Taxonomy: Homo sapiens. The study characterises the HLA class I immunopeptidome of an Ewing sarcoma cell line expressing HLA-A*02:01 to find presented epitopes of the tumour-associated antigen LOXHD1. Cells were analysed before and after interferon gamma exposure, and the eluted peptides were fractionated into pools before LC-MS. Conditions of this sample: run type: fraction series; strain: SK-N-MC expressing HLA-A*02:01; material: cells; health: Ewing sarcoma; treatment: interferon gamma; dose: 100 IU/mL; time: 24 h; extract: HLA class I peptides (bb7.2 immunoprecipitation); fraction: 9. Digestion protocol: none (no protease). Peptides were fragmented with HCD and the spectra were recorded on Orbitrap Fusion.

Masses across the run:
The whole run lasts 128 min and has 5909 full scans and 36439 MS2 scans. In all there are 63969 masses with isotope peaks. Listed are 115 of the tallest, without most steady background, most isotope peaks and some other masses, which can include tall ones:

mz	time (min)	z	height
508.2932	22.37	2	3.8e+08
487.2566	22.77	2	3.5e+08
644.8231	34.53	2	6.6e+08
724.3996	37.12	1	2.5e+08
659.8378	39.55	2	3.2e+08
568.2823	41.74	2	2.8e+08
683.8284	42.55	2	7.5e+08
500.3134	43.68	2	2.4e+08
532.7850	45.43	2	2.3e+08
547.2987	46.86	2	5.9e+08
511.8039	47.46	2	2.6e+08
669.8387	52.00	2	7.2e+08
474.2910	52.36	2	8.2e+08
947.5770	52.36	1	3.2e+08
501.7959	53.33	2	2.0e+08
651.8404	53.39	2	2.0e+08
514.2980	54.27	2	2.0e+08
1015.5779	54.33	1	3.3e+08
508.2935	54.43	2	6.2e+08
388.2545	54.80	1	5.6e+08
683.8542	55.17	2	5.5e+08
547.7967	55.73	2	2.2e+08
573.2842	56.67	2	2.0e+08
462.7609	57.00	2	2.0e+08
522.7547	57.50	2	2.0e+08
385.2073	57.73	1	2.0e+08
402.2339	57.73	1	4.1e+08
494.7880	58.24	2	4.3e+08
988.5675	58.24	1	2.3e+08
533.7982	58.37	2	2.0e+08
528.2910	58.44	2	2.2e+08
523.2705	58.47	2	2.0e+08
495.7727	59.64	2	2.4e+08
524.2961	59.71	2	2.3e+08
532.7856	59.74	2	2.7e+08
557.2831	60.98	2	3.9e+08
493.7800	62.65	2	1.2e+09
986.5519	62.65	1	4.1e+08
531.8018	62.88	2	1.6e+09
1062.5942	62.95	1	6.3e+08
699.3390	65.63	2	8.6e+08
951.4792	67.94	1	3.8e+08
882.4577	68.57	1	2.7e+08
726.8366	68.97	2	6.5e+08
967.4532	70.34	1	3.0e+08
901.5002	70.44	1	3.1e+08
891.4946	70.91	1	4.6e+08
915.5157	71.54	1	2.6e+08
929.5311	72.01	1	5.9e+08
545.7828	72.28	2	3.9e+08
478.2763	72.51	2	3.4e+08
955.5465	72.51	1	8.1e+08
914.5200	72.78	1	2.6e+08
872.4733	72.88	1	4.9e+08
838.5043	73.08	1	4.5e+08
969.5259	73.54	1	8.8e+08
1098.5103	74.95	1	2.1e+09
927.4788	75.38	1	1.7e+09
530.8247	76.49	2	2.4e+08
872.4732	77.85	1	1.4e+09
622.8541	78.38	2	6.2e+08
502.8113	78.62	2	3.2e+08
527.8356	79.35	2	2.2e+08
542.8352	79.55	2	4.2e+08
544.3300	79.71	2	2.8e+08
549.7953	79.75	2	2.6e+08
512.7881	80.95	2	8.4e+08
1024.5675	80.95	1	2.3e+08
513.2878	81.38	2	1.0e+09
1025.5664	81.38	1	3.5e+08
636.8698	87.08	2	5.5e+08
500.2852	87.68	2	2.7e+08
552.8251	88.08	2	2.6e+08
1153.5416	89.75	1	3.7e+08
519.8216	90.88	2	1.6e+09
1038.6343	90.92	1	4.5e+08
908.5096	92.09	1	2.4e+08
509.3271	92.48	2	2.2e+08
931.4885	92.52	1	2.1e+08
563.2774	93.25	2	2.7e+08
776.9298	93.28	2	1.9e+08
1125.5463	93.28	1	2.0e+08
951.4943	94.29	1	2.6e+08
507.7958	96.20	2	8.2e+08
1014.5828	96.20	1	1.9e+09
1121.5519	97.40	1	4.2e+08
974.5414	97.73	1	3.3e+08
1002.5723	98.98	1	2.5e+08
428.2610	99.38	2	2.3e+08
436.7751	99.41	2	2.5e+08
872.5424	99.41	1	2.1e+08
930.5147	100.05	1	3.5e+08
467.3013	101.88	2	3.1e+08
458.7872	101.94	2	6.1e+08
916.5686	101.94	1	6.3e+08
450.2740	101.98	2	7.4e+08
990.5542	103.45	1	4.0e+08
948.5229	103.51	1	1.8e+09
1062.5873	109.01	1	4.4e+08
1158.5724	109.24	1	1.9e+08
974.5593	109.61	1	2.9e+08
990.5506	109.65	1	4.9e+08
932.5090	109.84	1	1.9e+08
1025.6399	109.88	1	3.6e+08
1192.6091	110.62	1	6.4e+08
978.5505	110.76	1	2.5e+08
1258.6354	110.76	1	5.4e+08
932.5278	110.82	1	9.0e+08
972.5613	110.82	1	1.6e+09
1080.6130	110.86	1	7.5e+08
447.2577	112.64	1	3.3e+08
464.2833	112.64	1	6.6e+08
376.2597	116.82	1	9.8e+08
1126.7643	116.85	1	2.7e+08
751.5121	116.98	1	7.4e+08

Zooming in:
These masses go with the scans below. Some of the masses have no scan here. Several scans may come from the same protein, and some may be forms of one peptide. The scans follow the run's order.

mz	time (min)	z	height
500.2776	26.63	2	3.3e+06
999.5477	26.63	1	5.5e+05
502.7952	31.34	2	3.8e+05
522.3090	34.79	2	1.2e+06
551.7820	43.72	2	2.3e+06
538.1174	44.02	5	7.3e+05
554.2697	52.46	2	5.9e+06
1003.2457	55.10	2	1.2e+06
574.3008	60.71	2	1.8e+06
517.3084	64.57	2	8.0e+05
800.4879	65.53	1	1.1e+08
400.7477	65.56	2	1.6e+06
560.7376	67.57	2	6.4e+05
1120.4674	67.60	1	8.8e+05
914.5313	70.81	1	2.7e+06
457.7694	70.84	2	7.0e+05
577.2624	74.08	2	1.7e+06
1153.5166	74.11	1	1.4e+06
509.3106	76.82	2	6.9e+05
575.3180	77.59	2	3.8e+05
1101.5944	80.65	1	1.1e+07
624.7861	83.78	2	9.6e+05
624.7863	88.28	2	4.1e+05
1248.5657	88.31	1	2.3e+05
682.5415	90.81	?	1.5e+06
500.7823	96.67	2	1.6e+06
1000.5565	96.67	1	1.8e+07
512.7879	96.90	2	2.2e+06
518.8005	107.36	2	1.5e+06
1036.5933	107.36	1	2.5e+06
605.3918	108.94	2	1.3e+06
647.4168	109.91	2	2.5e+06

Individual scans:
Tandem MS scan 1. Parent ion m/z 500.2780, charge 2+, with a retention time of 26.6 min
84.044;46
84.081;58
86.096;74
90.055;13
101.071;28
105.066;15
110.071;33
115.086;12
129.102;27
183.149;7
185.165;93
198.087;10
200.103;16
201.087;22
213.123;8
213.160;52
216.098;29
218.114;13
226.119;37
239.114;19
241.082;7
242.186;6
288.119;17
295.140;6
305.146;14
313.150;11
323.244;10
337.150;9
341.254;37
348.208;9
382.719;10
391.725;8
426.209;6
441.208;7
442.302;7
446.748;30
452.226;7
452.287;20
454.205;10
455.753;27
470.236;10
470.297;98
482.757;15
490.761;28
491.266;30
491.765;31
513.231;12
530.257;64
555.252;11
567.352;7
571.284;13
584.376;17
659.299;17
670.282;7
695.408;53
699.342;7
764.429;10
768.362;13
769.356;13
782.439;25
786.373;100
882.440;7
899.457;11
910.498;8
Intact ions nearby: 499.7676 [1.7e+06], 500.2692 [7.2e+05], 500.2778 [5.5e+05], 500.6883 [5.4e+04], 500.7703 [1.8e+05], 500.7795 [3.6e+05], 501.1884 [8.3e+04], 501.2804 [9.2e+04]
Best hit: KLVEPQSQA (firm, 99%)
Peak annotations:
| m/z | ion |
|---|---|
| 90.055 | y1 |
| 218.114 | y2 |
| 305.146 | y3 |
| 530.257 | y5 |
| 659.299 | y6 |
| 242.186 | b2 |
| 341.254 | b3 |
| 470.297 | b4 |
| 567.352 | b5 |
| 695.408 | b6 |
| 348.208 | b6²⁺ |
| 782.439 | b7 |
| 391.725 | b7²⁺ |
| 910.498 | b8 |
| 455.753 | b8²⁺ |
| 200.103 | y2-H2O |
| 201.087 | y2-NH3 |
| 288.119 | y3-NH3 |
| 513.231 | y5-NH3 |
| 323.244 | b3-H2O |
| 452.287 | b4-H2O |
| 764.429 | b7-H2O |
| 382.719 | b7-H2O²⁺ |
| 446.748 | b8-H2O²⁺ |
| 442.302 | a4 |
| 491.765 | precursor-NH3²⁺ |
| 198.087 | QS-H2O internal |
| 216.098 | QS internal |
| 226.119 | PQ internal |
| 295.140 | PQS-H2O internal |
| 313.150 | PQS internal |
| 441.208 | PQSQ internal |
| 84.044 | Imm-E-H2O |
| 84.081 | Imm-K-NH3 |
| 86.096 | Imm-L/I |
| 101.071 | Imm-Q |
Looks chimeric with: VLSQTHTNV (2+), giving b2 213.160, y4 470.236, y5 571.284, y6 699.342, y7 786.373, y8 899.457

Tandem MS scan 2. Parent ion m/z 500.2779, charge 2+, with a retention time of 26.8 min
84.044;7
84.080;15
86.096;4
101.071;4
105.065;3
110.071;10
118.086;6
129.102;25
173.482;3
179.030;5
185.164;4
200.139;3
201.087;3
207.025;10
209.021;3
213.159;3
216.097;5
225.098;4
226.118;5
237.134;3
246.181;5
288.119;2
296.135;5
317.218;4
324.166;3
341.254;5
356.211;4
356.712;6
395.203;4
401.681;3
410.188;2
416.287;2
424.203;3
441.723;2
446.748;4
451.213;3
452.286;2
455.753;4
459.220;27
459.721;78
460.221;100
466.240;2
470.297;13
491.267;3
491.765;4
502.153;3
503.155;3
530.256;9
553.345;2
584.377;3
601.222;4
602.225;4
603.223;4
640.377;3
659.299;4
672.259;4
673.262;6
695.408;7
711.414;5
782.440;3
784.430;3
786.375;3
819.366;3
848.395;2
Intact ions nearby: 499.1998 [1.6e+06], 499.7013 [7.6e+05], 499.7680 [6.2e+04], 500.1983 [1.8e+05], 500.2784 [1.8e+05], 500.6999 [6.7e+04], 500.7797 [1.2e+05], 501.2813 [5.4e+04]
Same precursor as scan 1 and at about the same time. Recurring here: scan 1's b3, b4, b6, b7, b8²⁺, y5 and y6.
Best hit: KLVEPQSQA (good, 90%)
Peak annotations:
| m/z | ion |
|---|---|
| 530.256 | y5 |
| 659.299 | y6 |
| 341.254 | b3 |
| 470.297 | b4 |
| 695.408 | b6 |
| 782.440 | b7 |
| 455.753 | b8²⁺ |
| 201.087 | y2-NH3 |
| 288.119 | y3-NH3 |
| 452.286 | b4-H2O |
| 446.748 | b8-H2O²⁺ |
| 491.267 | precursor-H2O²⁺ |
| 491.765 | precursor-NH3²⁺ |
| 84.044 | Imm-E-H2O |
| 84.080 | Imm-K-NH3 |
| 86.096 | Imm-L/I |
| 101.071 | Imm-Q |

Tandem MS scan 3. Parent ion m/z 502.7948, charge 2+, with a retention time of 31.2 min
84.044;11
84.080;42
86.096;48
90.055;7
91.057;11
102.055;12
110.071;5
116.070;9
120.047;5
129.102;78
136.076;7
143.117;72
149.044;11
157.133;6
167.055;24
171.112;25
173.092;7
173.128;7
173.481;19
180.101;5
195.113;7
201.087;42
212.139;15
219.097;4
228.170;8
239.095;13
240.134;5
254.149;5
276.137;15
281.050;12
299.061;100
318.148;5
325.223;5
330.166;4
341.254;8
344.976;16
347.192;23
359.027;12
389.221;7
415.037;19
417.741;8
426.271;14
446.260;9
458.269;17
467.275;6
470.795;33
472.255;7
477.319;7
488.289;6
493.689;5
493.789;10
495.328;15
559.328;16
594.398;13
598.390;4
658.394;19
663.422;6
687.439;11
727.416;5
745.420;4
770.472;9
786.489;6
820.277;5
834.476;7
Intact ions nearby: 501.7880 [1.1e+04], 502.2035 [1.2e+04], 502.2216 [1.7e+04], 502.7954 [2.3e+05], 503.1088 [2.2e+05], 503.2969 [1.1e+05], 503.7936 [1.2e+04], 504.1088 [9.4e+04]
Best hit: GLM[Oxidation]KIVKEA (firm, 99%)
Peak annotations:
| m/z | ion |
|---|---|
| 90.055 | y1 |
| 219.097 | y2 |
| 347.192 | y3 |
| 446.260 | y4 |
| 687.439 | y6 |
| 834.476 | y7 |
| 417.741 | y7²⁺ |
| 171.112 | b2 |
| 318.148 | b3 |
| 559.328 | b5 |
| 658.394 | b6 |
| 786.489 | b7 |
| 458.269 | b8²⁺ |
| 201.087 | y2-H2O |
| 330.166 | y3-NH3 |
| 770.472 | y7-CH4SO |
| 254.149 | b3-CH4SO |
| 495.328 | b5-CH4SO |
| 594.398 | b6-CH4SO |
| 143.117 | a2 |
| 470.795 | precursor-CH4SO²⁺ |
| 493.789 | precursor-H2O²⁺ |
| 341.254 | KIV internal |
| 389.221 | LM[Oxidation]K internal |
| 488.289 | M[Oxidation]KIV internal |
| 84.044 | Imm-E-H2O |
| 84.080 | Imm-K-NH3 |
| 86.096 | Imm-L/I |
| 102.055 | Imm-E |

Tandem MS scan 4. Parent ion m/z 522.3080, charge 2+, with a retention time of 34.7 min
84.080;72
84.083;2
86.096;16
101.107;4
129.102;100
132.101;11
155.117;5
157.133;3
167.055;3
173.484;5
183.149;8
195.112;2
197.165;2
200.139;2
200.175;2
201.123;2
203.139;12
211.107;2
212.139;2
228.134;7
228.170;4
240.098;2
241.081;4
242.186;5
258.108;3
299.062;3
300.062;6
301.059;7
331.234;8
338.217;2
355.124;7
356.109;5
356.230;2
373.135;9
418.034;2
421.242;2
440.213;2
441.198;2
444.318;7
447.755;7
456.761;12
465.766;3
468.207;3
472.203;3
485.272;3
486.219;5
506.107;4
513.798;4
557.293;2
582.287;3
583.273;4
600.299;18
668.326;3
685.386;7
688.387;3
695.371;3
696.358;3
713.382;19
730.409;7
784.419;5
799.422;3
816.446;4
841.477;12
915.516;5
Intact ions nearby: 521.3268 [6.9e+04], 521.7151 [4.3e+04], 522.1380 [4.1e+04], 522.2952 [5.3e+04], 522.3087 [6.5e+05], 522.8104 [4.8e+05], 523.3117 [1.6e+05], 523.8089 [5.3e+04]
Best hit: KVQEDIKAL (firm, 99%)
Peak annotations:
| m/z | ion |
|---|---|
| 132.101 | y1 |
| 203.139 | y2 |
| 331.234 | y3 |
| 444.318 | y4 |
| 688.387 | y6 |
| 816.446 | y7 |
| 915.516 | y8 |
| 228.170 | b2 |
| 356.230 | b3 |
| 485.272 | b4 |
| 600.299 | b5 |
| 713.382 | b6 |
| 841.477 | b7 |
| 421.242 | b7²⁺ |
| 456.761 | b8²⁺ |
| 799.422 | y7-NH3 |
| 338.217 | b3-H2O |
| 582.287 | b5-H2O |
| 583.273 | b5-NH3 |
| 695.371 | b6-H2O |
| 696.358 | b6-NH3 |
| 447.755 | b8-H2O²⁺ |
| 101.107 | a1 |
| 200.175 | a2 |
| 685.386 | a6 |
| 513.798 | precursor-NH3²⁺ |
| 355.124 | QED-H2O internal |
| 373.135 | QED internal |
| 472.203 | VQED internal |
| 486.219 | QEDI internal |
| 84.080 | Imm-K-NH3 |
| 86.096 | Imm-L/I |

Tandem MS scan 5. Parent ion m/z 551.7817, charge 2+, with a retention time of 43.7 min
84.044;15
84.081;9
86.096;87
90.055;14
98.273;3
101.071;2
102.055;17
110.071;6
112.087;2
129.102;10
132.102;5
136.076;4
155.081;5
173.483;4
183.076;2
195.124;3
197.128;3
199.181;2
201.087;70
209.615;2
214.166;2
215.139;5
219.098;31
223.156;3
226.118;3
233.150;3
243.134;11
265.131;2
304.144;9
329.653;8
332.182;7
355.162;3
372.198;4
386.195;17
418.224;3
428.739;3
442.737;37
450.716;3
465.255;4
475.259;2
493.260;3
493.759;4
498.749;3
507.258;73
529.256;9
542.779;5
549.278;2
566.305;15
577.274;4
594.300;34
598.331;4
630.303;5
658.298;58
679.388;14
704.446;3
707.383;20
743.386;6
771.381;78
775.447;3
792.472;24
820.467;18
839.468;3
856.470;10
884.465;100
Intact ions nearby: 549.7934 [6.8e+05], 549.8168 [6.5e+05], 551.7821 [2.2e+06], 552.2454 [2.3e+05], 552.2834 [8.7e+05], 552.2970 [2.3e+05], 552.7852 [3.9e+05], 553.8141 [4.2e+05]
Best hit: RM[Oxidation]PQELIEA (firm, 99%)
Peak annotations:
| m/z | ion |
|---|---|
| 90.055 | y1 |
| 219.098 | y2 |
| 332.182 | y3 |
| 304.144 | b2 |
| 529.256 | b4 |
| 265.131 | b4²⁺ |
| 658.298 | b5 |
| 329.653 | b5²⁺ |
| 771.381 | b6 |
| 386.195 | b6²⁺ |
| 884.465 | b7 |
| 442.737 | b7²⁺ |
| 507.258 | b8²⁺ |
| 201.087 | y2-H2O |
| 465.255 | b4-CH4SO |
| 594.300 | b5-CH4SO |
| 707.383 | b6-CH4SO |
| 820.467 | b7-CH4SO |
| 498.749 | b8-NH3²⁺ |
| 630.303 | a5 |
| 743.386 | a6 |
| 856.470 | a7 |
| 542.779 | precursor-H2O²⁺ |
| 215.139 | EL-CO internal |
| 226.118 | PQ internal |
| 243.134 | EL internal |
| 355.162 | PQE internal |
| 84.044 | Imm-E-H2O |
| 86.096 | Imm-L/I |
| 101.071 | Imm-Q |
| 102.055 | Imm-E |
| 112.087 | Imm-R-NH3 |

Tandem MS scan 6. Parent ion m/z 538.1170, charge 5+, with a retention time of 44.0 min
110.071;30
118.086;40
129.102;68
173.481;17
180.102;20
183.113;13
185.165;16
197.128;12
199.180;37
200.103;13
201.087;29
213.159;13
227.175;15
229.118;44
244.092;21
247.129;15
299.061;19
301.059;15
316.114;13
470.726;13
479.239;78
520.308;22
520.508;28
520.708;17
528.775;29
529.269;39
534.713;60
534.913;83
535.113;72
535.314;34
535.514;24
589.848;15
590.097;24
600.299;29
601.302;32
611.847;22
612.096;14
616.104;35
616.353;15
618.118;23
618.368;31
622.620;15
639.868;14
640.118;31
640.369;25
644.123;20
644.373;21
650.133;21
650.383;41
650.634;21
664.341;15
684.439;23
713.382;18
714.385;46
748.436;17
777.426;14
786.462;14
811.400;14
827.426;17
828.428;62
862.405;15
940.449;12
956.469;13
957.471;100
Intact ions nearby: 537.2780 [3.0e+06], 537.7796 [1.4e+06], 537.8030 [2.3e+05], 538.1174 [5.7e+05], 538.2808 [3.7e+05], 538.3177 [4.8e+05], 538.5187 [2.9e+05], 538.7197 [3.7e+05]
Best hit: unassigned

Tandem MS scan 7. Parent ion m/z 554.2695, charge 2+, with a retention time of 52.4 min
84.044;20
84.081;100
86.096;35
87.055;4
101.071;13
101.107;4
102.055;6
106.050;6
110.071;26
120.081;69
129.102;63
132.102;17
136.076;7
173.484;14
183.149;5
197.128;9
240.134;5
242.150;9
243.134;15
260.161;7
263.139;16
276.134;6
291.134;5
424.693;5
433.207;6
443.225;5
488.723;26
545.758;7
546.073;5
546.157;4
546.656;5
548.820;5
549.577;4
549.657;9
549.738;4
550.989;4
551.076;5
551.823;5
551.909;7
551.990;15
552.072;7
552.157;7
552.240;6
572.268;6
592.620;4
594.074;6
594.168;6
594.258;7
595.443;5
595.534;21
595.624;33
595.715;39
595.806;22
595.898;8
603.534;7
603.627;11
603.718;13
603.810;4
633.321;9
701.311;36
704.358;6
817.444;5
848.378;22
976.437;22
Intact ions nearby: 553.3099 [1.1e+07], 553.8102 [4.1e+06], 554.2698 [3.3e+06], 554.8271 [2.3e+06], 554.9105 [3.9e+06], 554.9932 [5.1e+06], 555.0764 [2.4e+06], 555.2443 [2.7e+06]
Best hit: KQADEEFQI (firm, 99%)
Peak annotations:
| m/z | ion |
|---|---|
| 132.102 | y1 |
| 260.161 | y2 |
| 443.225 | b4 |
| 572.268 | b5 |
| 701.311 | b6 |
| 848.378 | b7 |
| 424.693 | b7²⁺ |
| 976.437 | b8 |
| 488.723 | b8²⁺ |
| 242.150 | y2-H2O |
| 243.134 | y2-NH3 |
| 240.134 | b2-NH3 |
| 101.107 | a1 |
| 545.758 | precursor-NH3²⁺ |
| 84.044 | Imm-E-H2O |
| 84.081 | Imm-K-NH3 |
| 86.096 | Imm-L/I |
| 101.071 | Imm-Q |
| 102.055 | Imm-E |
| 120.081 | Imm-F |

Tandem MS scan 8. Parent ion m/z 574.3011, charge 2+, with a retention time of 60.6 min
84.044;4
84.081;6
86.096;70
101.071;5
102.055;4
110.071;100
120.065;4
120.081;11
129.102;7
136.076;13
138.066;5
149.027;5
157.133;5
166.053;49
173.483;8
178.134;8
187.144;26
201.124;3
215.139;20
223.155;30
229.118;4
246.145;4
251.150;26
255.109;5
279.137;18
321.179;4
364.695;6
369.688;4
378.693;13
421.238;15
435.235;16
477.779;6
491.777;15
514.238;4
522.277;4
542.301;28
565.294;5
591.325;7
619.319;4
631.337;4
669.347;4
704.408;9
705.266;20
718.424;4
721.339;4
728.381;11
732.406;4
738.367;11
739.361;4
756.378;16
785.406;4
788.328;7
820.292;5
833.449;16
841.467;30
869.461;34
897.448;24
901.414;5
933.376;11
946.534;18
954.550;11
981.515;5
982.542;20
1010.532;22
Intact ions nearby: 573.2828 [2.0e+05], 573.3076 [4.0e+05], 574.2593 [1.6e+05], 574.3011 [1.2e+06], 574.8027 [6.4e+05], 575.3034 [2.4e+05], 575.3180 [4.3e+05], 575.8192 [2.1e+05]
Best hit: HLDRFSILM[Oxidation] (firm, 99%)
Peak annotations:
| m/z | ion |
|---|---|
| 166.053 | y1 |
| 279.137 | y2 |
| 897.448 | y7 |
| 1010.532 | y8 |
| 251.150 | b2 |
| 522.277 | b4 |
| 669.347 | b5 |
| 756.378 | b6 |
| 378.693 | b6²⁺ |
| 869.461 | b7 |
| 435.235 | b7²⁺ |
| 982.542 | b8 |
| 491.777 | b8²⁺ |
| 102.055 | y1-CH4SO |
| 215.139 | y2-CH4SO |
| 718.424 | y6-CH4SO |
| 833.449 | y7-CH4SO |
| 946.534 | y8-CH4SO |
| 738.367 | b6-H2O |
| 369.688 | b6-H2O²⁺ |
| 223.155 | a2 |
| 728.381 | a6 |
| 841.467 | a7 |
| 954.550 | a8 |
| 542.301 | precursor-CH4SO²⁺ |
| 565.294 | precursor-H2O²⁺ |
| 201.124 | SI internal |
| 229.118 | LD internal |
| 86.096 | Imm-L/I |
| 110.071 | Imm-H |
| 120.081 | Imm-F |

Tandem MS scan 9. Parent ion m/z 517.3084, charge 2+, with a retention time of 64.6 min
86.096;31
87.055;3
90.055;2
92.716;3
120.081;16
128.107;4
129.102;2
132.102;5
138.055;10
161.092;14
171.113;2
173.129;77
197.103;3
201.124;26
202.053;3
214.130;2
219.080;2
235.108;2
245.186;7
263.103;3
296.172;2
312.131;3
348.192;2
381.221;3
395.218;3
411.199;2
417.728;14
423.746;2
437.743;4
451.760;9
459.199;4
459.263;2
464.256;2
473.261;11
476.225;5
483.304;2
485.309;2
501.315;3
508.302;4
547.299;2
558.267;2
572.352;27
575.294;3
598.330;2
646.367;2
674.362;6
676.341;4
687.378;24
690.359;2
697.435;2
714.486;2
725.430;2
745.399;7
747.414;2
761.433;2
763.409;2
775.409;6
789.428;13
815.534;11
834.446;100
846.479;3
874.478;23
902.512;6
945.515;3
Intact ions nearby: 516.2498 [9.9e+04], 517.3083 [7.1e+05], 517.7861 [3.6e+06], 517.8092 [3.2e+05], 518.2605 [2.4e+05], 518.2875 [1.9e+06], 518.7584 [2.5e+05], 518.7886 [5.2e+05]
Best hit: AM[Oxidation]TLRTVLL (fair, 75%) or SMLTRSLLL (speculative, 20%)
More than one sequence is compatible with the scan.
Peak annotations for the first candidate:
| m/z | ion |
|---|---|
| 132.102 | y1 |
| 245.186 | y2 |
| 714.486 | y6 |
| 815.534 | y7 |
| 219.080 | b2 |
| 690.359 | b6 |
| 789.428 | b7 |
| 395.218 | b7²⁺ |
| 902.512 | b8 |
| 451.760 | b8²⁺ |
| 725.430 | b7-CH4SO |
| 761.433 | a7 |
| 485.309 | precursor-CH4SO²⁺ |
| 508.302 | precursor-H2O²⁺ |
| 86.096 | Imm-L/I |

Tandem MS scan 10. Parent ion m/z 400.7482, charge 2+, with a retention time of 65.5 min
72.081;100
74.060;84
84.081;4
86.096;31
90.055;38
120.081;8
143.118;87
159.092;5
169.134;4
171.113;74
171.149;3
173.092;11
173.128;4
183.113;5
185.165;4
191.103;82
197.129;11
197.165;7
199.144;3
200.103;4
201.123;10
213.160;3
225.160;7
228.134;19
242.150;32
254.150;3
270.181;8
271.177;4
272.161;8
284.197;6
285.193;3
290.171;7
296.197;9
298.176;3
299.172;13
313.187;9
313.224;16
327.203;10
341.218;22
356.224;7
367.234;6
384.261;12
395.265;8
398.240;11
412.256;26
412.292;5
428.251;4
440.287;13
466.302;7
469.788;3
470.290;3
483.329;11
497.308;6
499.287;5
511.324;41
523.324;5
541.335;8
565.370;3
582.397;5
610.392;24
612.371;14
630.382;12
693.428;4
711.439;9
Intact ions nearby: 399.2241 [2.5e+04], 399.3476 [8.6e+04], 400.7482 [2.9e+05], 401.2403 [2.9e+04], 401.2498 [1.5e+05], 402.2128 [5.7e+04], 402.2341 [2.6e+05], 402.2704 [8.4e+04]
Best hit: AVLGAVVTA (firm, 99%)
Peak annotations:
| m/z | ion |
|---|---|
| 90.055 | y1 |
| 191.103 | y2 |
| 290.171 | y3 |
| 630.382 | y7 |
| 171.113 | b2 |
| 284.197 | b3 |
| 341.218 | b4 |
| 412.256 | b5 |
| 511.324 | b6 |
| 610.392 | b7 |
| 711.439 | b8 |
| 173.092 | y2-H2O |
| 272.161 | y3-H2O |
| 499.287 | y6-H2O |
| 612.371 | y7-H2O |
| 693.428 | b8-H2O |
| 143.118 | a2 |
| 313.224 | a4 |
| 384.261 | a5 |
| 483.329 | a6 |
| 582.397 | a7 |
| 171.149 | VV-CO internal |
| 173.128 | VT-CO internal |
| 183.113 | VT-H2O internal |
| 185.165 | VL-CO internal |
| 199.144 | VV internal |
| 201.123 | VT internal |
| 213.160 | VL internal |
| 228.134 | GAV internal |
| 242.150 | LGA internal |
| 270.181 | VLG internal |
| 327.203 | GAVV internal |
| 72.081 | Imm-V |
| 74.060 | Imm-T |
| 86.096 | Imm-L/I |

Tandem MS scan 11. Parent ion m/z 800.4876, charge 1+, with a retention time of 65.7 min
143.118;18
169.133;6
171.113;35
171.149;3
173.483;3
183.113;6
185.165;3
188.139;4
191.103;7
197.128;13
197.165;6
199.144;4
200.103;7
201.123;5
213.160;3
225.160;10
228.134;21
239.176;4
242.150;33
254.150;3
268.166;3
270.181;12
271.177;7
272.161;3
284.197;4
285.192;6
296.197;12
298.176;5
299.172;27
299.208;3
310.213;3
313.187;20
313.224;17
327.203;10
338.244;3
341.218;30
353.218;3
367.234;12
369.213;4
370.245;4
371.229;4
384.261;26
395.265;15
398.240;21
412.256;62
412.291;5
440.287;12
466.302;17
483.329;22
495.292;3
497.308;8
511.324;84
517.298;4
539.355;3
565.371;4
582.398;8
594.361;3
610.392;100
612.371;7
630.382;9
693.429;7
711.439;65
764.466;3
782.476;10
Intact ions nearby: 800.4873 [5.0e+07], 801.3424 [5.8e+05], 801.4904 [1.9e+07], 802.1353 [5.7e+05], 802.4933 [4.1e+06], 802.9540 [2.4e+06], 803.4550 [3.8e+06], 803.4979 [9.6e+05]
The same neutral mass as scan 10, in a different charge state and at about the same time. Recurring here: that scan's b3, b4, b5, b6, b7, b8, y2 and y7.
Best hit: AVLGAVVTA (firm, 99%)
Peak annotations:
| m/z | ion |
|---|---|
| 191.103 | y2 |
| 517.298 | y6 |
| 630.382 | y7 |
| 171.113 | b2 |
| 284.197 | b3 |
| 341.218 | b4 |
| 412.256 | b5 |
| 511.324 | b6 |
| 610.392 | b7 |
| 711.439 | b8 |
| 272.161 | y3-H2O |
| 371.229 | y4-H2O |
| 612.371 | y7-H2O |
| 693.429 | b8-H2O |
| 143.118 | a2 |
| 313.224 | a4 |
| 384.261 | a5 |
| 483.329 | a6 |
| 582.398 | a7 |
| 782.476 | precursor-H2O |
| 171.149 | VV-CO internal |
| 183.113 | VT-H2O internal |
| 185.165 | VL-CO internal |
| 199.144 | VV internal |
| 201.123 | VT internal |
| 213.160 | VL internal |
| 228.134 | GAV internal |
| 242.150 | LGA internal |
| 270.181 | VLG internal |
| 327.203 | GAVV internal |

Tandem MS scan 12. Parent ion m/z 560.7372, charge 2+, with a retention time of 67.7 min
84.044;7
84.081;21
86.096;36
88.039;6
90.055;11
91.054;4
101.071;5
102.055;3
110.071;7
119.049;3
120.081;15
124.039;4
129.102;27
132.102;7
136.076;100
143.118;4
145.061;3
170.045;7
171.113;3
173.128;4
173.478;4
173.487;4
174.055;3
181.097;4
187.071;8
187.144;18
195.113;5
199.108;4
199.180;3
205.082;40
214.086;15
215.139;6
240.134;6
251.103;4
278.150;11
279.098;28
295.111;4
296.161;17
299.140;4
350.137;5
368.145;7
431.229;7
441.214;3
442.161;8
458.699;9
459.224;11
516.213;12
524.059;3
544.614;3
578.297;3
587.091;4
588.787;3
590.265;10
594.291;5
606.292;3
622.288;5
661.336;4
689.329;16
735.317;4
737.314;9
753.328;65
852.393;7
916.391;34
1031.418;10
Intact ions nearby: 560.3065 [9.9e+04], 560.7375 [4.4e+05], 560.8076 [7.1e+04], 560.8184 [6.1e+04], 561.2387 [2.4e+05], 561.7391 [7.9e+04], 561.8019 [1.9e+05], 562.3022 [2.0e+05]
Best hit: FM[Oxidation]PPTYYDA (firm, 99%)
Peak annotations:
| m/z | ion |
|---|---|
| 90.055 | y1 |
| 205.082 | y2 |
| 368.145 | y3 |
| 295.111 | b2 |
| 590.265 | b5 |
| 753.328 | b6 |
| 916.391 | b7 |
| 1031.418 | b8 |
| 187.071 | y2-H2O |
| 350.137 | y3-H2O |
| 689.329 | b6-CH4SO |
| 735.317 | b6-H2O |
| 852.393 | b7-CH4SO |
| 171.113 | PT-CO internal |
| 181.097 | PT-H2O internal |
| 195.113 | PP internal |
| 199.108 | PT internal |
| 251.103 | YD-CO internal |
| 278.150 | PPT-H2O internal |
| 279.098 | YD internal |
| 296.161 | PPT internal |
| 442.161 | YYD internal |
| 459.224 | PPTY internal |
| 622.288 | PPTYY internal |
| 737.314 | PPTYYD internal |
| 88.039 | Imm-D |
| 120.081 | Imm-F |
| 136.076 | Imm-Y |

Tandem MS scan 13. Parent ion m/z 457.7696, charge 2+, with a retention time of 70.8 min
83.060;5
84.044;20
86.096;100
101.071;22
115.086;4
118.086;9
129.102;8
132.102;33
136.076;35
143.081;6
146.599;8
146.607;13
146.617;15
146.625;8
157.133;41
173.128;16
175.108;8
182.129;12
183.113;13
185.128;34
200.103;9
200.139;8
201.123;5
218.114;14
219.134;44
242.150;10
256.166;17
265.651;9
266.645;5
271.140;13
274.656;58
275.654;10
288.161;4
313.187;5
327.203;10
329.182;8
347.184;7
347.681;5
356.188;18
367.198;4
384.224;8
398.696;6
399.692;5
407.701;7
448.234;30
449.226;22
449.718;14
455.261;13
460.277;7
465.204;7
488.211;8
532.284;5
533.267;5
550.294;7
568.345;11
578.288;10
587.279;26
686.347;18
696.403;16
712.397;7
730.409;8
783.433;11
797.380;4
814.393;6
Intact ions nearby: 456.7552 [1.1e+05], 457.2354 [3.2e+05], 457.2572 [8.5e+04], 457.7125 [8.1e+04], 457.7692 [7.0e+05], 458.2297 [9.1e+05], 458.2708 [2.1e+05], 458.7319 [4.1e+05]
Best hit: ALAAQLQSI (firm, 99%)
Peak annotations:
| m/z | ion |
|---|---|
| 132.102 | y1 |
| 219.134 | y2 |
| 460.277 | y4 |
| 730.409 | y7 |
| 185.128 | b2 |
| 256.166 | b3 |
| 327.203 | b4 |
| 455.261 | b5 |
| 568.345 | b6 |
| 696.403 | b7 |
| 783.433 | b8 |
| 201.123 | y2-H2O |
| 329.182 | y3-H2O |
| 712.397 | y7-H2O |
| 157.133 | a2 |
| 271.140 | AAQ internal |
| 313.187 | AQL internal |
| 384.224 | LAAQ internal |
| 84.044 | Imm-Q-NH3 |
| 86.096 | Imm-L/I |
| 101.071 | Imm-Q |

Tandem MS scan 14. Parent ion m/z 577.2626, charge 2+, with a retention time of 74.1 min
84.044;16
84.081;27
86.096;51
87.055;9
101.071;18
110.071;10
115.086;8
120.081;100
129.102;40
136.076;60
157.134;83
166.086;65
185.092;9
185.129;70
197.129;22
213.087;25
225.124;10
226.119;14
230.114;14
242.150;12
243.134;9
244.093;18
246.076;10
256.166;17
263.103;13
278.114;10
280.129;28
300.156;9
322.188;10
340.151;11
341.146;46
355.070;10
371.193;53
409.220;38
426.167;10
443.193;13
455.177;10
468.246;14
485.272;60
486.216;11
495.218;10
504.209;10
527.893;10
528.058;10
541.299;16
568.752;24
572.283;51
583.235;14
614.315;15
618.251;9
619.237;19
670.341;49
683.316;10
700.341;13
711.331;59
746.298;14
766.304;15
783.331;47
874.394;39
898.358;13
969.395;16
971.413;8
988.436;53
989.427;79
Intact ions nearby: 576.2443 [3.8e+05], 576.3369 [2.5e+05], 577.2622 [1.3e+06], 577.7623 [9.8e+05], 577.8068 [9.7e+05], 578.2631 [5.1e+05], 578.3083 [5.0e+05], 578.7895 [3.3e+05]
Best hit: ALADPDQYNF (firm, 99%)
Peak annotations:
| m/z | ion |
|---|---|
| 166.086 | y1 |
| 280.129 | y2 |
| 443.193 | y3 |
| 783.331 | y6 |
| 898.358 | y7 |
| 969.395 | y8 |
| 185.129 | b2 |
| 256.166 | b3 |
| 371.193 | b4 |
| 468.246 | b5 |
| 711.331 | b7 |
| 874.394 | b8 |
| 988.436 | b9 |
| 263.103 | y2-NH3 |
| 426.167 | y3-NH3 |
| 766.304 | y6-NH3 |
| 971.413 | b9-NH3 |
| 157.134 | a2 |
| 568.752 | precursor-NH3²⁺ |
| 185.092 | DP-CO internal |
| 213.087 | DP internal |
| 244.093 | DQ internal |
| 278.114 | YN internal |
| 300.156 | LAD internal |
| 341.146 | PDQ internal |
| 504.209 | PDQY internal |
| 618.251 | PDQYN internal |
| 84.044 | Imm-Q-NH3 |
| 86.096 | Imm-L/I |
| 87.055 | Imm-N |
| 101.071 | Imm-Q |
| 120.081 | Imm-F |
| 136.076 | Imm-Y |
Looks chimeric with: ALQDLEPQQL (2+), giving y4 485.272, b5 541.299, y5 614.315, b6 670.341

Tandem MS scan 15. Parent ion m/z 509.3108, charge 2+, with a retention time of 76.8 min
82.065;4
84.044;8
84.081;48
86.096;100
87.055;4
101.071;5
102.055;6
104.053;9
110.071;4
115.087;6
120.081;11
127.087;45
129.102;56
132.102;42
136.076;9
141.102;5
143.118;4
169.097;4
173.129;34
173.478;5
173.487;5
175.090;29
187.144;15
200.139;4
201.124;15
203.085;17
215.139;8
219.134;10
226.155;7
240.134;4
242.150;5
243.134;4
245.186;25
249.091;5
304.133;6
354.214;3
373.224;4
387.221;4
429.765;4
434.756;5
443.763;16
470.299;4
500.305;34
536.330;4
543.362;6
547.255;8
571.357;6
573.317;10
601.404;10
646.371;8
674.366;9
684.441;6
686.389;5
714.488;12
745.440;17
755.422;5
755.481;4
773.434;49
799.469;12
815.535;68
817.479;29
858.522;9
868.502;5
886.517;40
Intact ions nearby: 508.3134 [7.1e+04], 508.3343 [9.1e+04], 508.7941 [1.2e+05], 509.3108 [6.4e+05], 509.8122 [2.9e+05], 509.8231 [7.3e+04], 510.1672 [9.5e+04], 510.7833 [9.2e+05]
Best hit: AMTLRTVLL (firm, 99%)
Peak annotations:
| m/z | ion |
|---|---|
| 132.102 | y1 |
| 245.186 | y2 |
| 601.404 | y5 |
| 714.488 | y6 |
| 815.535 | y7 |
| 203.085 | b2 |
| 304.133 | b3 |
| 573.317 | b5 |
| 674.366 | b6 |
| 773.434 | b7 |
| 387.221 | b7²⁺ |
| 886.517 | b8 |
| 443.763 | b8²⁺ |
| 755.422 | b7-H2O |
| 868.502 | b8-H2O |
| 434.756 | b8-H2O²⁺ |
| 175.090 | a2 |
| 646.371 | a6 |
| 745.440 | a7 |
| 858.522 | a8 |
| 500.305 | precursor-H2O²⁺ |
| 173.129 | TV-CO internal |
| 187.144 | TL-CO internal |
| 201.124 | TV internal |
| 215.139 | TL internal |
| 86.096 | Imm-L/I |
| 104.053 | Imm-M |

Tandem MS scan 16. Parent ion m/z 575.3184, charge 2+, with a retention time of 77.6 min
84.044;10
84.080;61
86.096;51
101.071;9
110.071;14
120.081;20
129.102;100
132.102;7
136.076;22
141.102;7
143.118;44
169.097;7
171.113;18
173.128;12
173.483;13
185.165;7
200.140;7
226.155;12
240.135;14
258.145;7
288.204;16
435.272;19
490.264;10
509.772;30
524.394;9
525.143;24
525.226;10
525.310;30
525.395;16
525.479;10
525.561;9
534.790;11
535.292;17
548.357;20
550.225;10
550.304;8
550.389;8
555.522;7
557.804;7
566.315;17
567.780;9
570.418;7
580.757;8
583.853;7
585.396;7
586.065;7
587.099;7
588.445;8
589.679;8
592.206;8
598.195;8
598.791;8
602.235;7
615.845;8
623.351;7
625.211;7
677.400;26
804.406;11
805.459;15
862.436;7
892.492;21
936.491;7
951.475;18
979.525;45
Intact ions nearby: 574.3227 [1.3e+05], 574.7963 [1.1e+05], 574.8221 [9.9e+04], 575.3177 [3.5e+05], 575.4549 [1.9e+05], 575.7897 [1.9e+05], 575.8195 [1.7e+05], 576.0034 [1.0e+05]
Best hit: GLSSQELFRL (firm, 99%)
Peak annotations:
| m/z | ion |
|---|---|
| 132.102 | y1 |
| 288.204 | y2 |
| 435.272 | y3 |
| 548.357 | y4 |
| 677.400 | y5 |
| 805.459 | y6 |
| 892.492 | y7 |
| 979.525 | y8 |
| 490.264 | y8²⁺ |
| 171.113 | b2 |
| 258.145 | b3 |
| 862.436 | b8 |
| 509.772 | b9²⁺ |
| 240.135 | b3-H2O |
| 143.118 | a2 |
| 566.315 | precursor-H2O²⁺ |
| 84.044 | Imm-E-H2O |
| 86.096 | Imm-L/I |
| 101.071 | Imm-Q |
| 120.081 | Imm-F |

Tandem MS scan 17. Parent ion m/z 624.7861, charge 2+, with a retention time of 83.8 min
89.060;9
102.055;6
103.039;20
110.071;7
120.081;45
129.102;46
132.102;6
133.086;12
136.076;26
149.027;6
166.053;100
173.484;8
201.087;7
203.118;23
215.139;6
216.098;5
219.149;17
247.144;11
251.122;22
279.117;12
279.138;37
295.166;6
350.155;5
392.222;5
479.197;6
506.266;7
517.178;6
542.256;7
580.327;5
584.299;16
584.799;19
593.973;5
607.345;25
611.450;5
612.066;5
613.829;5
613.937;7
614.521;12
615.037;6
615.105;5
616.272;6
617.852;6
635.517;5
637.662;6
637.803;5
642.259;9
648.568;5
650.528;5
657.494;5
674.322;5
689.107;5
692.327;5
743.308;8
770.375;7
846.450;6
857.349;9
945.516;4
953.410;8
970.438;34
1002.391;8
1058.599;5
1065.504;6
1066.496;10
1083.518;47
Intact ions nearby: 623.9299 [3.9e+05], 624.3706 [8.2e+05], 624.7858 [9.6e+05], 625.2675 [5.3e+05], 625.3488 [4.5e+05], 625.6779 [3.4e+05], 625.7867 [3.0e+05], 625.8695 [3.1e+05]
Best hit: FMAEYTNIIM[Oxidation] (firm, 99%)
Peak annotations:
| m/z | ion |
|---|---|
| 166.053 | y1 |
| 279.138 | y2 |
| 392.222 | y3 |
| 506.266 | y4 |
| 770.375 | y6 |
| 279.117 | b2 |
| 350.155 | b3 |
| 479.197 | b4 |
| 642.259 | b5 |
| 743.308 | b6 |
| 857.349 | b7 |
| 970.438 | b8 |
| 1083.518 | b9 |
| 215.139 | y2-CH4SO |
| 953.410 | b8-NH3 |
| 1065.504 | b9-H2O |
| 1066.496 | b9-NH3 |
| 251.122 | a2 |
| 616.272 | precursor-NH3²⁺ |
| 201.087 | AE internal |
| 216.098 | TN internal |
| 102.055 | Imm-E |
| 120.081 | Imm-F |
| 136.076 | Imm-Y |

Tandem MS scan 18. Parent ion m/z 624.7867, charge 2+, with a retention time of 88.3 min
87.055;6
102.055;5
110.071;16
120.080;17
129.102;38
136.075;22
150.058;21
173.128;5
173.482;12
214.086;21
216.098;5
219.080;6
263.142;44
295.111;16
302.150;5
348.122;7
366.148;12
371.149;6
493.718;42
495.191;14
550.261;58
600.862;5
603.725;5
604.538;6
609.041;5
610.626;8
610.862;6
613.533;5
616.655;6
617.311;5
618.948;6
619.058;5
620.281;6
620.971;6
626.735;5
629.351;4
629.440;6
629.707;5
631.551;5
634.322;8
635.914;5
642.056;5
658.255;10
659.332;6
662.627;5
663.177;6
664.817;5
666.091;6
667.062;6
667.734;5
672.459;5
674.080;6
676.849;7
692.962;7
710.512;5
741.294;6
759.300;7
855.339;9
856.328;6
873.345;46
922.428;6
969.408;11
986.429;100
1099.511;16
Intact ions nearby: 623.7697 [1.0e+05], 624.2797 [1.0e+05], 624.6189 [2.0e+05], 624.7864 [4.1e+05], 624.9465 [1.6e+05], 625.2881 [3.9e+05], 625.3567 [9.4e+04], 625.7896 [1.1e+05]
Best hit: FM[Oxidation]AEYTNIIM (firm, 99%)
Peak annotations:
| m/z | ion |
|---|---|
| 150.058 | y1 |
| 263.142 | y2 |
| 295.111 | b2 |
| 366.148 | b3 |
| 495.191 | b4 |
| 658.255 | b5 |
| 759.300 | b6 |
| 873.345 | b7 |
| 986.429 | b8 |
| 1099.511 | b9 |
| 302.150 | b3-CH4SO |
| 741.294 | b6-H2O |
| 855.339 | b7-H2O |
| 922.428 | b8-CH4SO |
| 969.408 | b8-NH3 |
| 216.098 | TN internal |
| 219.080 | M[Oxidation]A internal |
| 348.122 | M[Oxidation]AE internal |
| 87.055 | Imm-N |
| 102.055 | Imm-E |
| 120.080 | Imm-F |
| 136.075 | Imm-Y |

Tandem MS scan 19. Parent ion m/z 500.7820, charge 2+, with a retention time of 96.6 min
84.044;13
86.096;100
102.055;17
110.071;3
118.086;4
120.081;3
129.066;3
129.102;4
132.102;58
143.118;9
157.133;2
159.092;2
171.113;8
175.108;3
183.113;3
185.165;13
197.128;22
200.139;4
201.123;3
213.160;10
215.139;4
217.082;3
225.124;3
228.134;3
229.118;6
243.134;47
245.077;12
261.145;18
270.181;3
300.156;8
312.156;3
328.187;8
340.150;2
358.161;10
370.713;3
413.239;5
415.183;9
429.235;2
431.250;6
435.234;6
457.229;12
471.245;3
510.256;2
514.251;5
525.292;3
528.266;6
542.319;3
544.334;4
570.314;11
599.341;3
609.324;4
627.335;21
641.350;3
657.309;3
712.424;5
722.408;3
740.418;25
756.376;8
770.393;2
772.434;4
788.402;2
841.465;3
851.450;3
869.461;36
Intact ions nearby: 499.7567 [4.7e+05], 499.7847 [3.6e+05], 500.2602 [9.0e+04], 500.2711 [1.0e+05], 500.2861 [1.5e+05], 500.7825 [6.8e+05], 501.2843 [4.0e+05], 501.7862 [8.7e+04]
Best hit: VLDEIGIEI (good, 95%)
Peak annotations:
| m/z | ion |
|---|---|
| 132.102 | y1 |
| 261.145 | y2 |
| 431.250 | y4 |
| 544.334 | y5 |
| 788.402 | y7 |
| 213.160 | b2 |
| 328.187 | b3 |
| 457.229 | b4 |
| 570.314 | b5 |
| 627.335 | b6 |
| 740.418 | b7 |
| 869.461 | b8 |
| 243.134 | y2-H2O |
| 413.239 | y4-H2O |
| 770.393 | y7-H2O |
| 609.324 | b6-H2O |
| 722.408 | b7-H2O |
| 851.450 | b8-H2O |
| 185.165 | a2 |
| 429.235 | a4 |
| 542.319 | a5 |
| 599.341 | a6 |
| 712.424 | a7 |
| 841.465 | a8 |
| 143.118 | IG-CO internal |
| 171.113 | IG internal |
| 201.123 | LD-CO internal |
| 217.082 | DE-CO internal |
| 229.118 | LD internal |
| 245.077 | DE internal |
| 300.156 | EIG internal |
| 340.150 | LDE-H2O internal |
| 358.161 | LDE internal |
| 415.183 | DEIG internal |
| 471.245 | LDEI internal |
| 84.044 | Imm-E-H2O |
| 86.096 | Imm-L/I |
| 102.055 | Imm-E |

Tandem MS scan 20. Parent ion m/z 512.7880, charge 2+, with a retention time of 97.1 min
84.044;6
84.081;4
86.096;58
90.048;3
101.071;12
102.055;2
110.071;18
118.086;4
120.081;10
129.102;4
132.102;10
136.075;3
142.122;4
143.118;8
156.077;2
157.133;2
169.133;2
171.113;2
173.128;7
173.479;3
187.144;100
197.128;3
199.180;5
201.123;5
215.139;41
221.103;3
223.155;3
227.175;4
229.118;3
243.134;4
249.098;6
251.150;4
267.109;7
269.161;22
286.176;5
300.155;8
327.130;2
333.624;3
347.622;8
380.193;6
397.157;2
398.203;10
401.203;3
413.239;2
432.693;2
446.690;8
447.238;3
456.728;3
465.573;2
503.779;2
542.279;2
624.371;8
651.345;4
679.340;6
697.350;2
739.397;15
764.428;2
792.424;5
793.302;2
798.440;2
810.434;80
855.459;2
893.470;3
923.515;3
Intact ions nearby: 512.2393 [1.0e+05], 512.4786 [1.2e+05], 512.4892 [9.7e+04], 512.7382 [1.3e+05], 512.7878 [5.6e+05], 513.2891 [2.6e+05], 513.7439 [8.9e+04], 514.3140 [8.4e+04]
Best hit: TLADLIEHI (firm, 99%)
Peak annotations:
| m/z | ion |
|---|---|
| 132.102 | y1 |
| 269.161 | y2 |
| 398.203 | y3 |
| 624.371 | y5 |
| 739.397 | y6 |
| 810.434 | y7 |
| 923.515 | y8 |
| 215.139 | b2 |
| 286.176 | b3 |
| 401.203 | b4 |
| 893.470 | b8 |
| 447.238 | b8²⁺ |
| 251.150 | y2-H2O |
| 380.193 | y3-H2O |
| 792.424 | y7-H2O |
| 197.128 | b2-H2O |
| 187.144 | a2 |
| 503.779 | precursor-H2O²⁺ |
| 199.180 | LI-CO internal |
| 201.123 | DL-CO internal |
| 227.175 | LI internal |
| 229.118 | DL internal |
| 243.134 | IE internal |
| 249.098 | EH-H2O internal |
| 267.109 | EH internal |
| 300.155 | LAD internal |
| 413.239 | LADL internal |
| 84.044 | Imm-E-H2O |
| 86.096 | Imm-L/I |
| 102.055 | Imm-E |
| 110.071 | Imm-H |

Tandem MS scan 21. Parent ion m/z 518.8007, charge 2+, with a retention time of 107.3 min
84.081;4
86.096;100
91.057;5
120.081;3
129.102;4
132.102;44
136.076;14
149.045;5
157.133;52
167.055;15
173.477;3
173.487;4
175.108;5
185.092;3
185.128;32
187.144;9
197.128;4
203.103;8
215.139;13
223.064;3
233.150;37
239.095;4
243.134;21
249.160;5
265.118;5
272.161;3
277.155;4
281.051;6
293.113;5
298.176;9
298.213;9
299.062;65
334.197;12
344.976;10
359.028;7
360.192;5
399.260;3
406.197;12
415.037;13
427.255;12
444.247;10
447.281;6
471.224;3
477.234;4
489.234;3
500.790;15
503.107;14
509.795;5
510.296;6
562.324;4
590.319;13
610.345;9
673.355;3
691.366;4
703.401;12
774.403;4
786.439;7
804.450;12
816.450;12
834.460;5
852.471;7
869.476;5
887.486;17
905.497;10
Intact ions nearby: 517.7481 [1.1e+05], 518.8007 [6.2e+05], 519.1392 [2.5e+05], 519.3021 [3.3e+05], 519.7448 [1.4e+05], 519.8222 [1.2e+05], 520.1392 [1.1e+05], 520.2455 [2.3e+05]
Best hit: ITFLSEITL (good, 85%)
Peak annotations:
| m/z | ion |
|---|---|
| 132.102 | y1 |
| 233.150 | y2 |
| 215.139 | b2 |
| 562.324 | b5 |
| 691.366 | b6 |
| 804.450 | b7 |
| 905.497 | b8 |
| 197.128 | b2-H2O |
| 673.355 | b6-H2O |
| 786.439 | b7-H2O |
| 887.486 | b8-H2O |
| 187.144 | a2 |
| 509.795 | precursor-H2O²⁺ |
| 477.234 | FLSE internal |
| 86.096 | Imm-L/I |
| 120.081 | Imm-F |
| 510.296 | precursor-H2O²⁺+i |

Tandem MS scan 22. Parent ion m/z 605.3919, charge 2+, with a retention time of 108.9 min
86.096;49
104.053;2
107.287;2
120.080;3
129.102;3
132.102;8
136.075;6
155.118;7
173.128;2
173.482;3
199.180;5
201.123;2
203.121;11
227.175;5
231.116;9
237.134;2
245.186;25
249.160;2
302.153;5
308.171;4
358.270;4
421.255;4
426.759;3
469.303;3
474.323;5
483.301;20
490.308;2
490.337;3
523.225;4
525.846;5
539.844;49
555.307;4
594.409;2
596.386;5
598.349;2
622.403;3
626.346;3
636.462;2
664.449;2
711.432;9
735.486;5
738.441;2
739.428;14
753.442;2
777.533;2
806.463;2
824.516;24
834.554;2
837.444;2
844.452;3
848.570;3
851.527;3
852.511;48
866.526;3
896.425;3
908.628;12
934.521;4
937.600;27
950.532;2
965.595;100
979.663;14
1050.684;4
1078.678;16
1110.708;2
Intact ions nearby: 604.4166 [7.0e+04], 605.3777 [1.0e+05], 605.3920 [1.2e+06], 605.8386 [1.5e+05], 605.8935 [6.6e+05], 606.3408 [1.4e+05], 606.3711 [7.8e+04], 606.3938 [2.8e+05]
Best hit: VMAPRALLLLL (firm, 99%)
Peak annotations:
| m/z | ion |
|---|---|
| 132.102 | y1 |
| 245.186 | y2 |
| 358.270 | y3 |
| 908.628 | y8 |
| 979.663 | y9 |
| 490.337 | y9²⁺ |
| 1110.708 | y10 |
| 231.116 | b2 |
| 302.153 | b3 |
| 555.307 | b5 |
| 626.346 | b6 |
| 739.428 | b7 |
| 852.511 | b8 |
| 426.759 | b8²⁺ |
| 965.595 | b9 |
| 483.301 | b9²⁺ |
| 1078.678 | b10 |
| 539.844 | b10²⁺ |
| 227.175 | y2-H2O |
| 203.121 | a2 |
| 598.349 | a6 |
| 711.432 | a7 |
| 824.516 | a8 |
| 937.600 | a9 |
| 1050.684 | a10 |
| 596.386 | precursor-H2O²⁺ |
| 664.449 | PRALLL internal |
| 86.096 | Imm-L/I |
| 104.053 | Imm-M |

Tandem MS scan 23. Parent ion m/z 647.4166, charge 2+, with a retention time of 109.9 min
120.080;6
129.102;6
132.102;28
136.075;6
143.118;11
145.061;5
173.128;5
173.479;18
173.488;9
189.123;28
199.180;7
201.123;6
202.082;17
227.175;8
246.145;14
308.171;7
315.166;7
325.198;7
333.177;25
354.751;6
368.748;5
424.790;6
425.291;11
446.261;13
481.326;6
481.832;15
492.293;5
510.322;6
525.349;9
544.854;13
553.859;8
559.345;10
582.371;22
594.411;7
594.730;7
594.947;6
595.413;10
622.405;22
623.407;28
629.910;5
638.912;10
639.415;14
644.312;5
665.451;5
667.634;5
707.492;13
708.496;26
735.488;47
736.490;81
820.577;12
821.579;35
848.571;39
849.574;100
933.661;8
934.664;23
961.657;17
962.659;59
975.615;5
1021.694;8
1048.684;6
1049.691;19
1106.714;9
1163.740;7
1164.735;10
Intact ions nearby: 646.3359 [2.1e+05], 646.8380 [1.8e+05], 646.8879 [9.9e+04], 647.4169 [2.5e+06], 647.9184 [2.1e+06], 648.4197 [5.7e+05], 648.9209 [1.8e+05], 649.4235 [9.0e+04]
Best hit: APRALLLLLSGGL (firm, 99%)
Peak annotations:
| m/z | ion |
|---|---|
| 132.102 | y1 |
| 189.123 | y2 |
| 246.145 | y3 |
| 333.177 | y4 |
| 446.261 | y5 |
| 559.345 | y6 |
| 325.198 | b3 |
| 622.405 | b6 |
| 735.488 | b7 |
| 848.571 | b8 |
| 424.790 | b8²⁺ |
| 961.657 | b9 |
| 481.326 | b9²⁺ |
| 1048.684 | b10 |
| 315.166 | y4-H2O |
| 308.171 | b3-NH3 |
| 492.293 | b5-NH3 |
| 594.411 | a6 |
| 707.492 | a7 |
| 820.577 | a8 |
| 933.661 | a9 |
| 202.082 | SGG internal |

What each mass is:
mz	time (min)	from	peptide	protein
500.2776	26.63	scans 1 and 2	KLVEPQSQA	APBB1
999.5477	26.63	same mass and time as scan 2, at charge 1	KLVEPQSQA	APBB1
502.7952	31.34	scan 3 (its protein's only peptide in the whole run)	GLM[Oxidation]KIVKEA	THYN1 (rests on one peptide)
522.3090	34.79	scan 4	KVQEDIKAL	NUP58
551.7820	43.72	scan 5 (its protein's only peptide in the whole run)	RM[Oxidation]PQELIEA	ELP4 (rests on one peptide)
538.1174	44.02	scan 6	no label	-
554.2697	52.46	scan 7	KQADEEFQI	MAGT1
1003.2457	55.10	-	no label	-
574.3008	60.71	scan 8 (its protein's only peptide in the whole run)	HLDRFSILM[Oxidation]	LINC02693 (rests on one peptide)
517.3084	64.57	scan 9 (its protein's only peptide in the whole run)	AM[Oxidation]TLRTVLL (uncertain)	UBE2K, if the peptide is right (rests on one peptide)
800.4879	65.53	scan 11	AVLGAVVTA	HLA-C
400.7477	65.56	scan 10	AVLGAVVTA	HLA-C
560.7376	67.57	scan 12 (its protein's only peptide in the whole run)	FM[Oxidation]PPTYYDA	ANXA7 (rests on one peptide)
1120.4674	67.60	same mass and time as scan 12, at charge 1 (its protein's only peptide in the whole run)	FM[Oxidation]PPTYYDA	ANXA7 (rests on one peptide)
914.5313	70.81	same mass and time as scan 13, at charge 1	ALAAQLQSI	NUP58
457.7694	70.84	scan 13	ALAAQLQSI	NUP58
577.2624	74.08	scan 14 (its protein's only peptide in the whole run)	ALADPDQYNF	LAPTM4B (rests on one peptide)
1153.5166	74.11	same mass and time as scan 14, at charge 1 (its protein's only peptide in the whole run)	ALADPDQYNF	LAPTM4B (rests on one peptide)
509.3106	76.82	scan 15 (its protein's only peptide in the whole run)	AMTLRTVLL	UBE2K (rests on one peptide)
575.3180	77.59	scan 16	GLSSQELFRL	BTG1
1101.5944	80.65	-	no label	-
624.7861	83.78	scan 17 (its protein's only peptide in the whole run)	FMAEYTNIIM[Oxidation]	MT-ND1 (rests on one peptide)
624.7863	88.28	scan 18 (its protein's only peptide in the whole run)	FM[Oxidation]AEYTNIIM	MT-ND1 (rests on one peptide)
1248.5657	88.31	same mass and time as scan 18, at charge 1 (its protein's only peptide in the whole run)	FM[Oxidation]AEYTNIIM	MT-ND1 (rests on one peptide)
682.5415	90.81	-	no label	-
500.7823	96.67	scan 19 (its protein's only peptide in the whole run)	VLDEIGIEI	CHMP2B (rests on one peptide)
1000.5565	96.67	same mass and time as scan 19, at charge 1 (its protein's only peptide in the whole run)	VLDEIGIEI	CHMP2B (rests on one peptide)
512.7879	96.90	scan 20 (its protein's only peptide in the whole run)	TLADLIEHI	JAZF1 (rests on one peptide)
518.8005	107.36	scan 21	ITFLSEITL	-
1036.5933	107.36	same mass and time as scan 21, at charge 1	ITFLSEITL	-
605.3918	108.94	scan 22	VMAPRALLLLL	HLA-C
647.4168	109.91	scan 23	APRALLLLLSGGL	HLA-C

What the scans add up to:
- Scans 4 and 13: 2 peptides of Nucleoporin p58/p45 (NUP58, Q9BVL2). These scans cover residues 282-290 and 398-406 of its 599 residues.
- Scans 10, 11, 22 and 23: 3 peptides of HLA class I histocompatibility antigen, C alpha chain (HLA-C, P10321). These scans cover residues 3-17 and 322-330 of its 366 residues.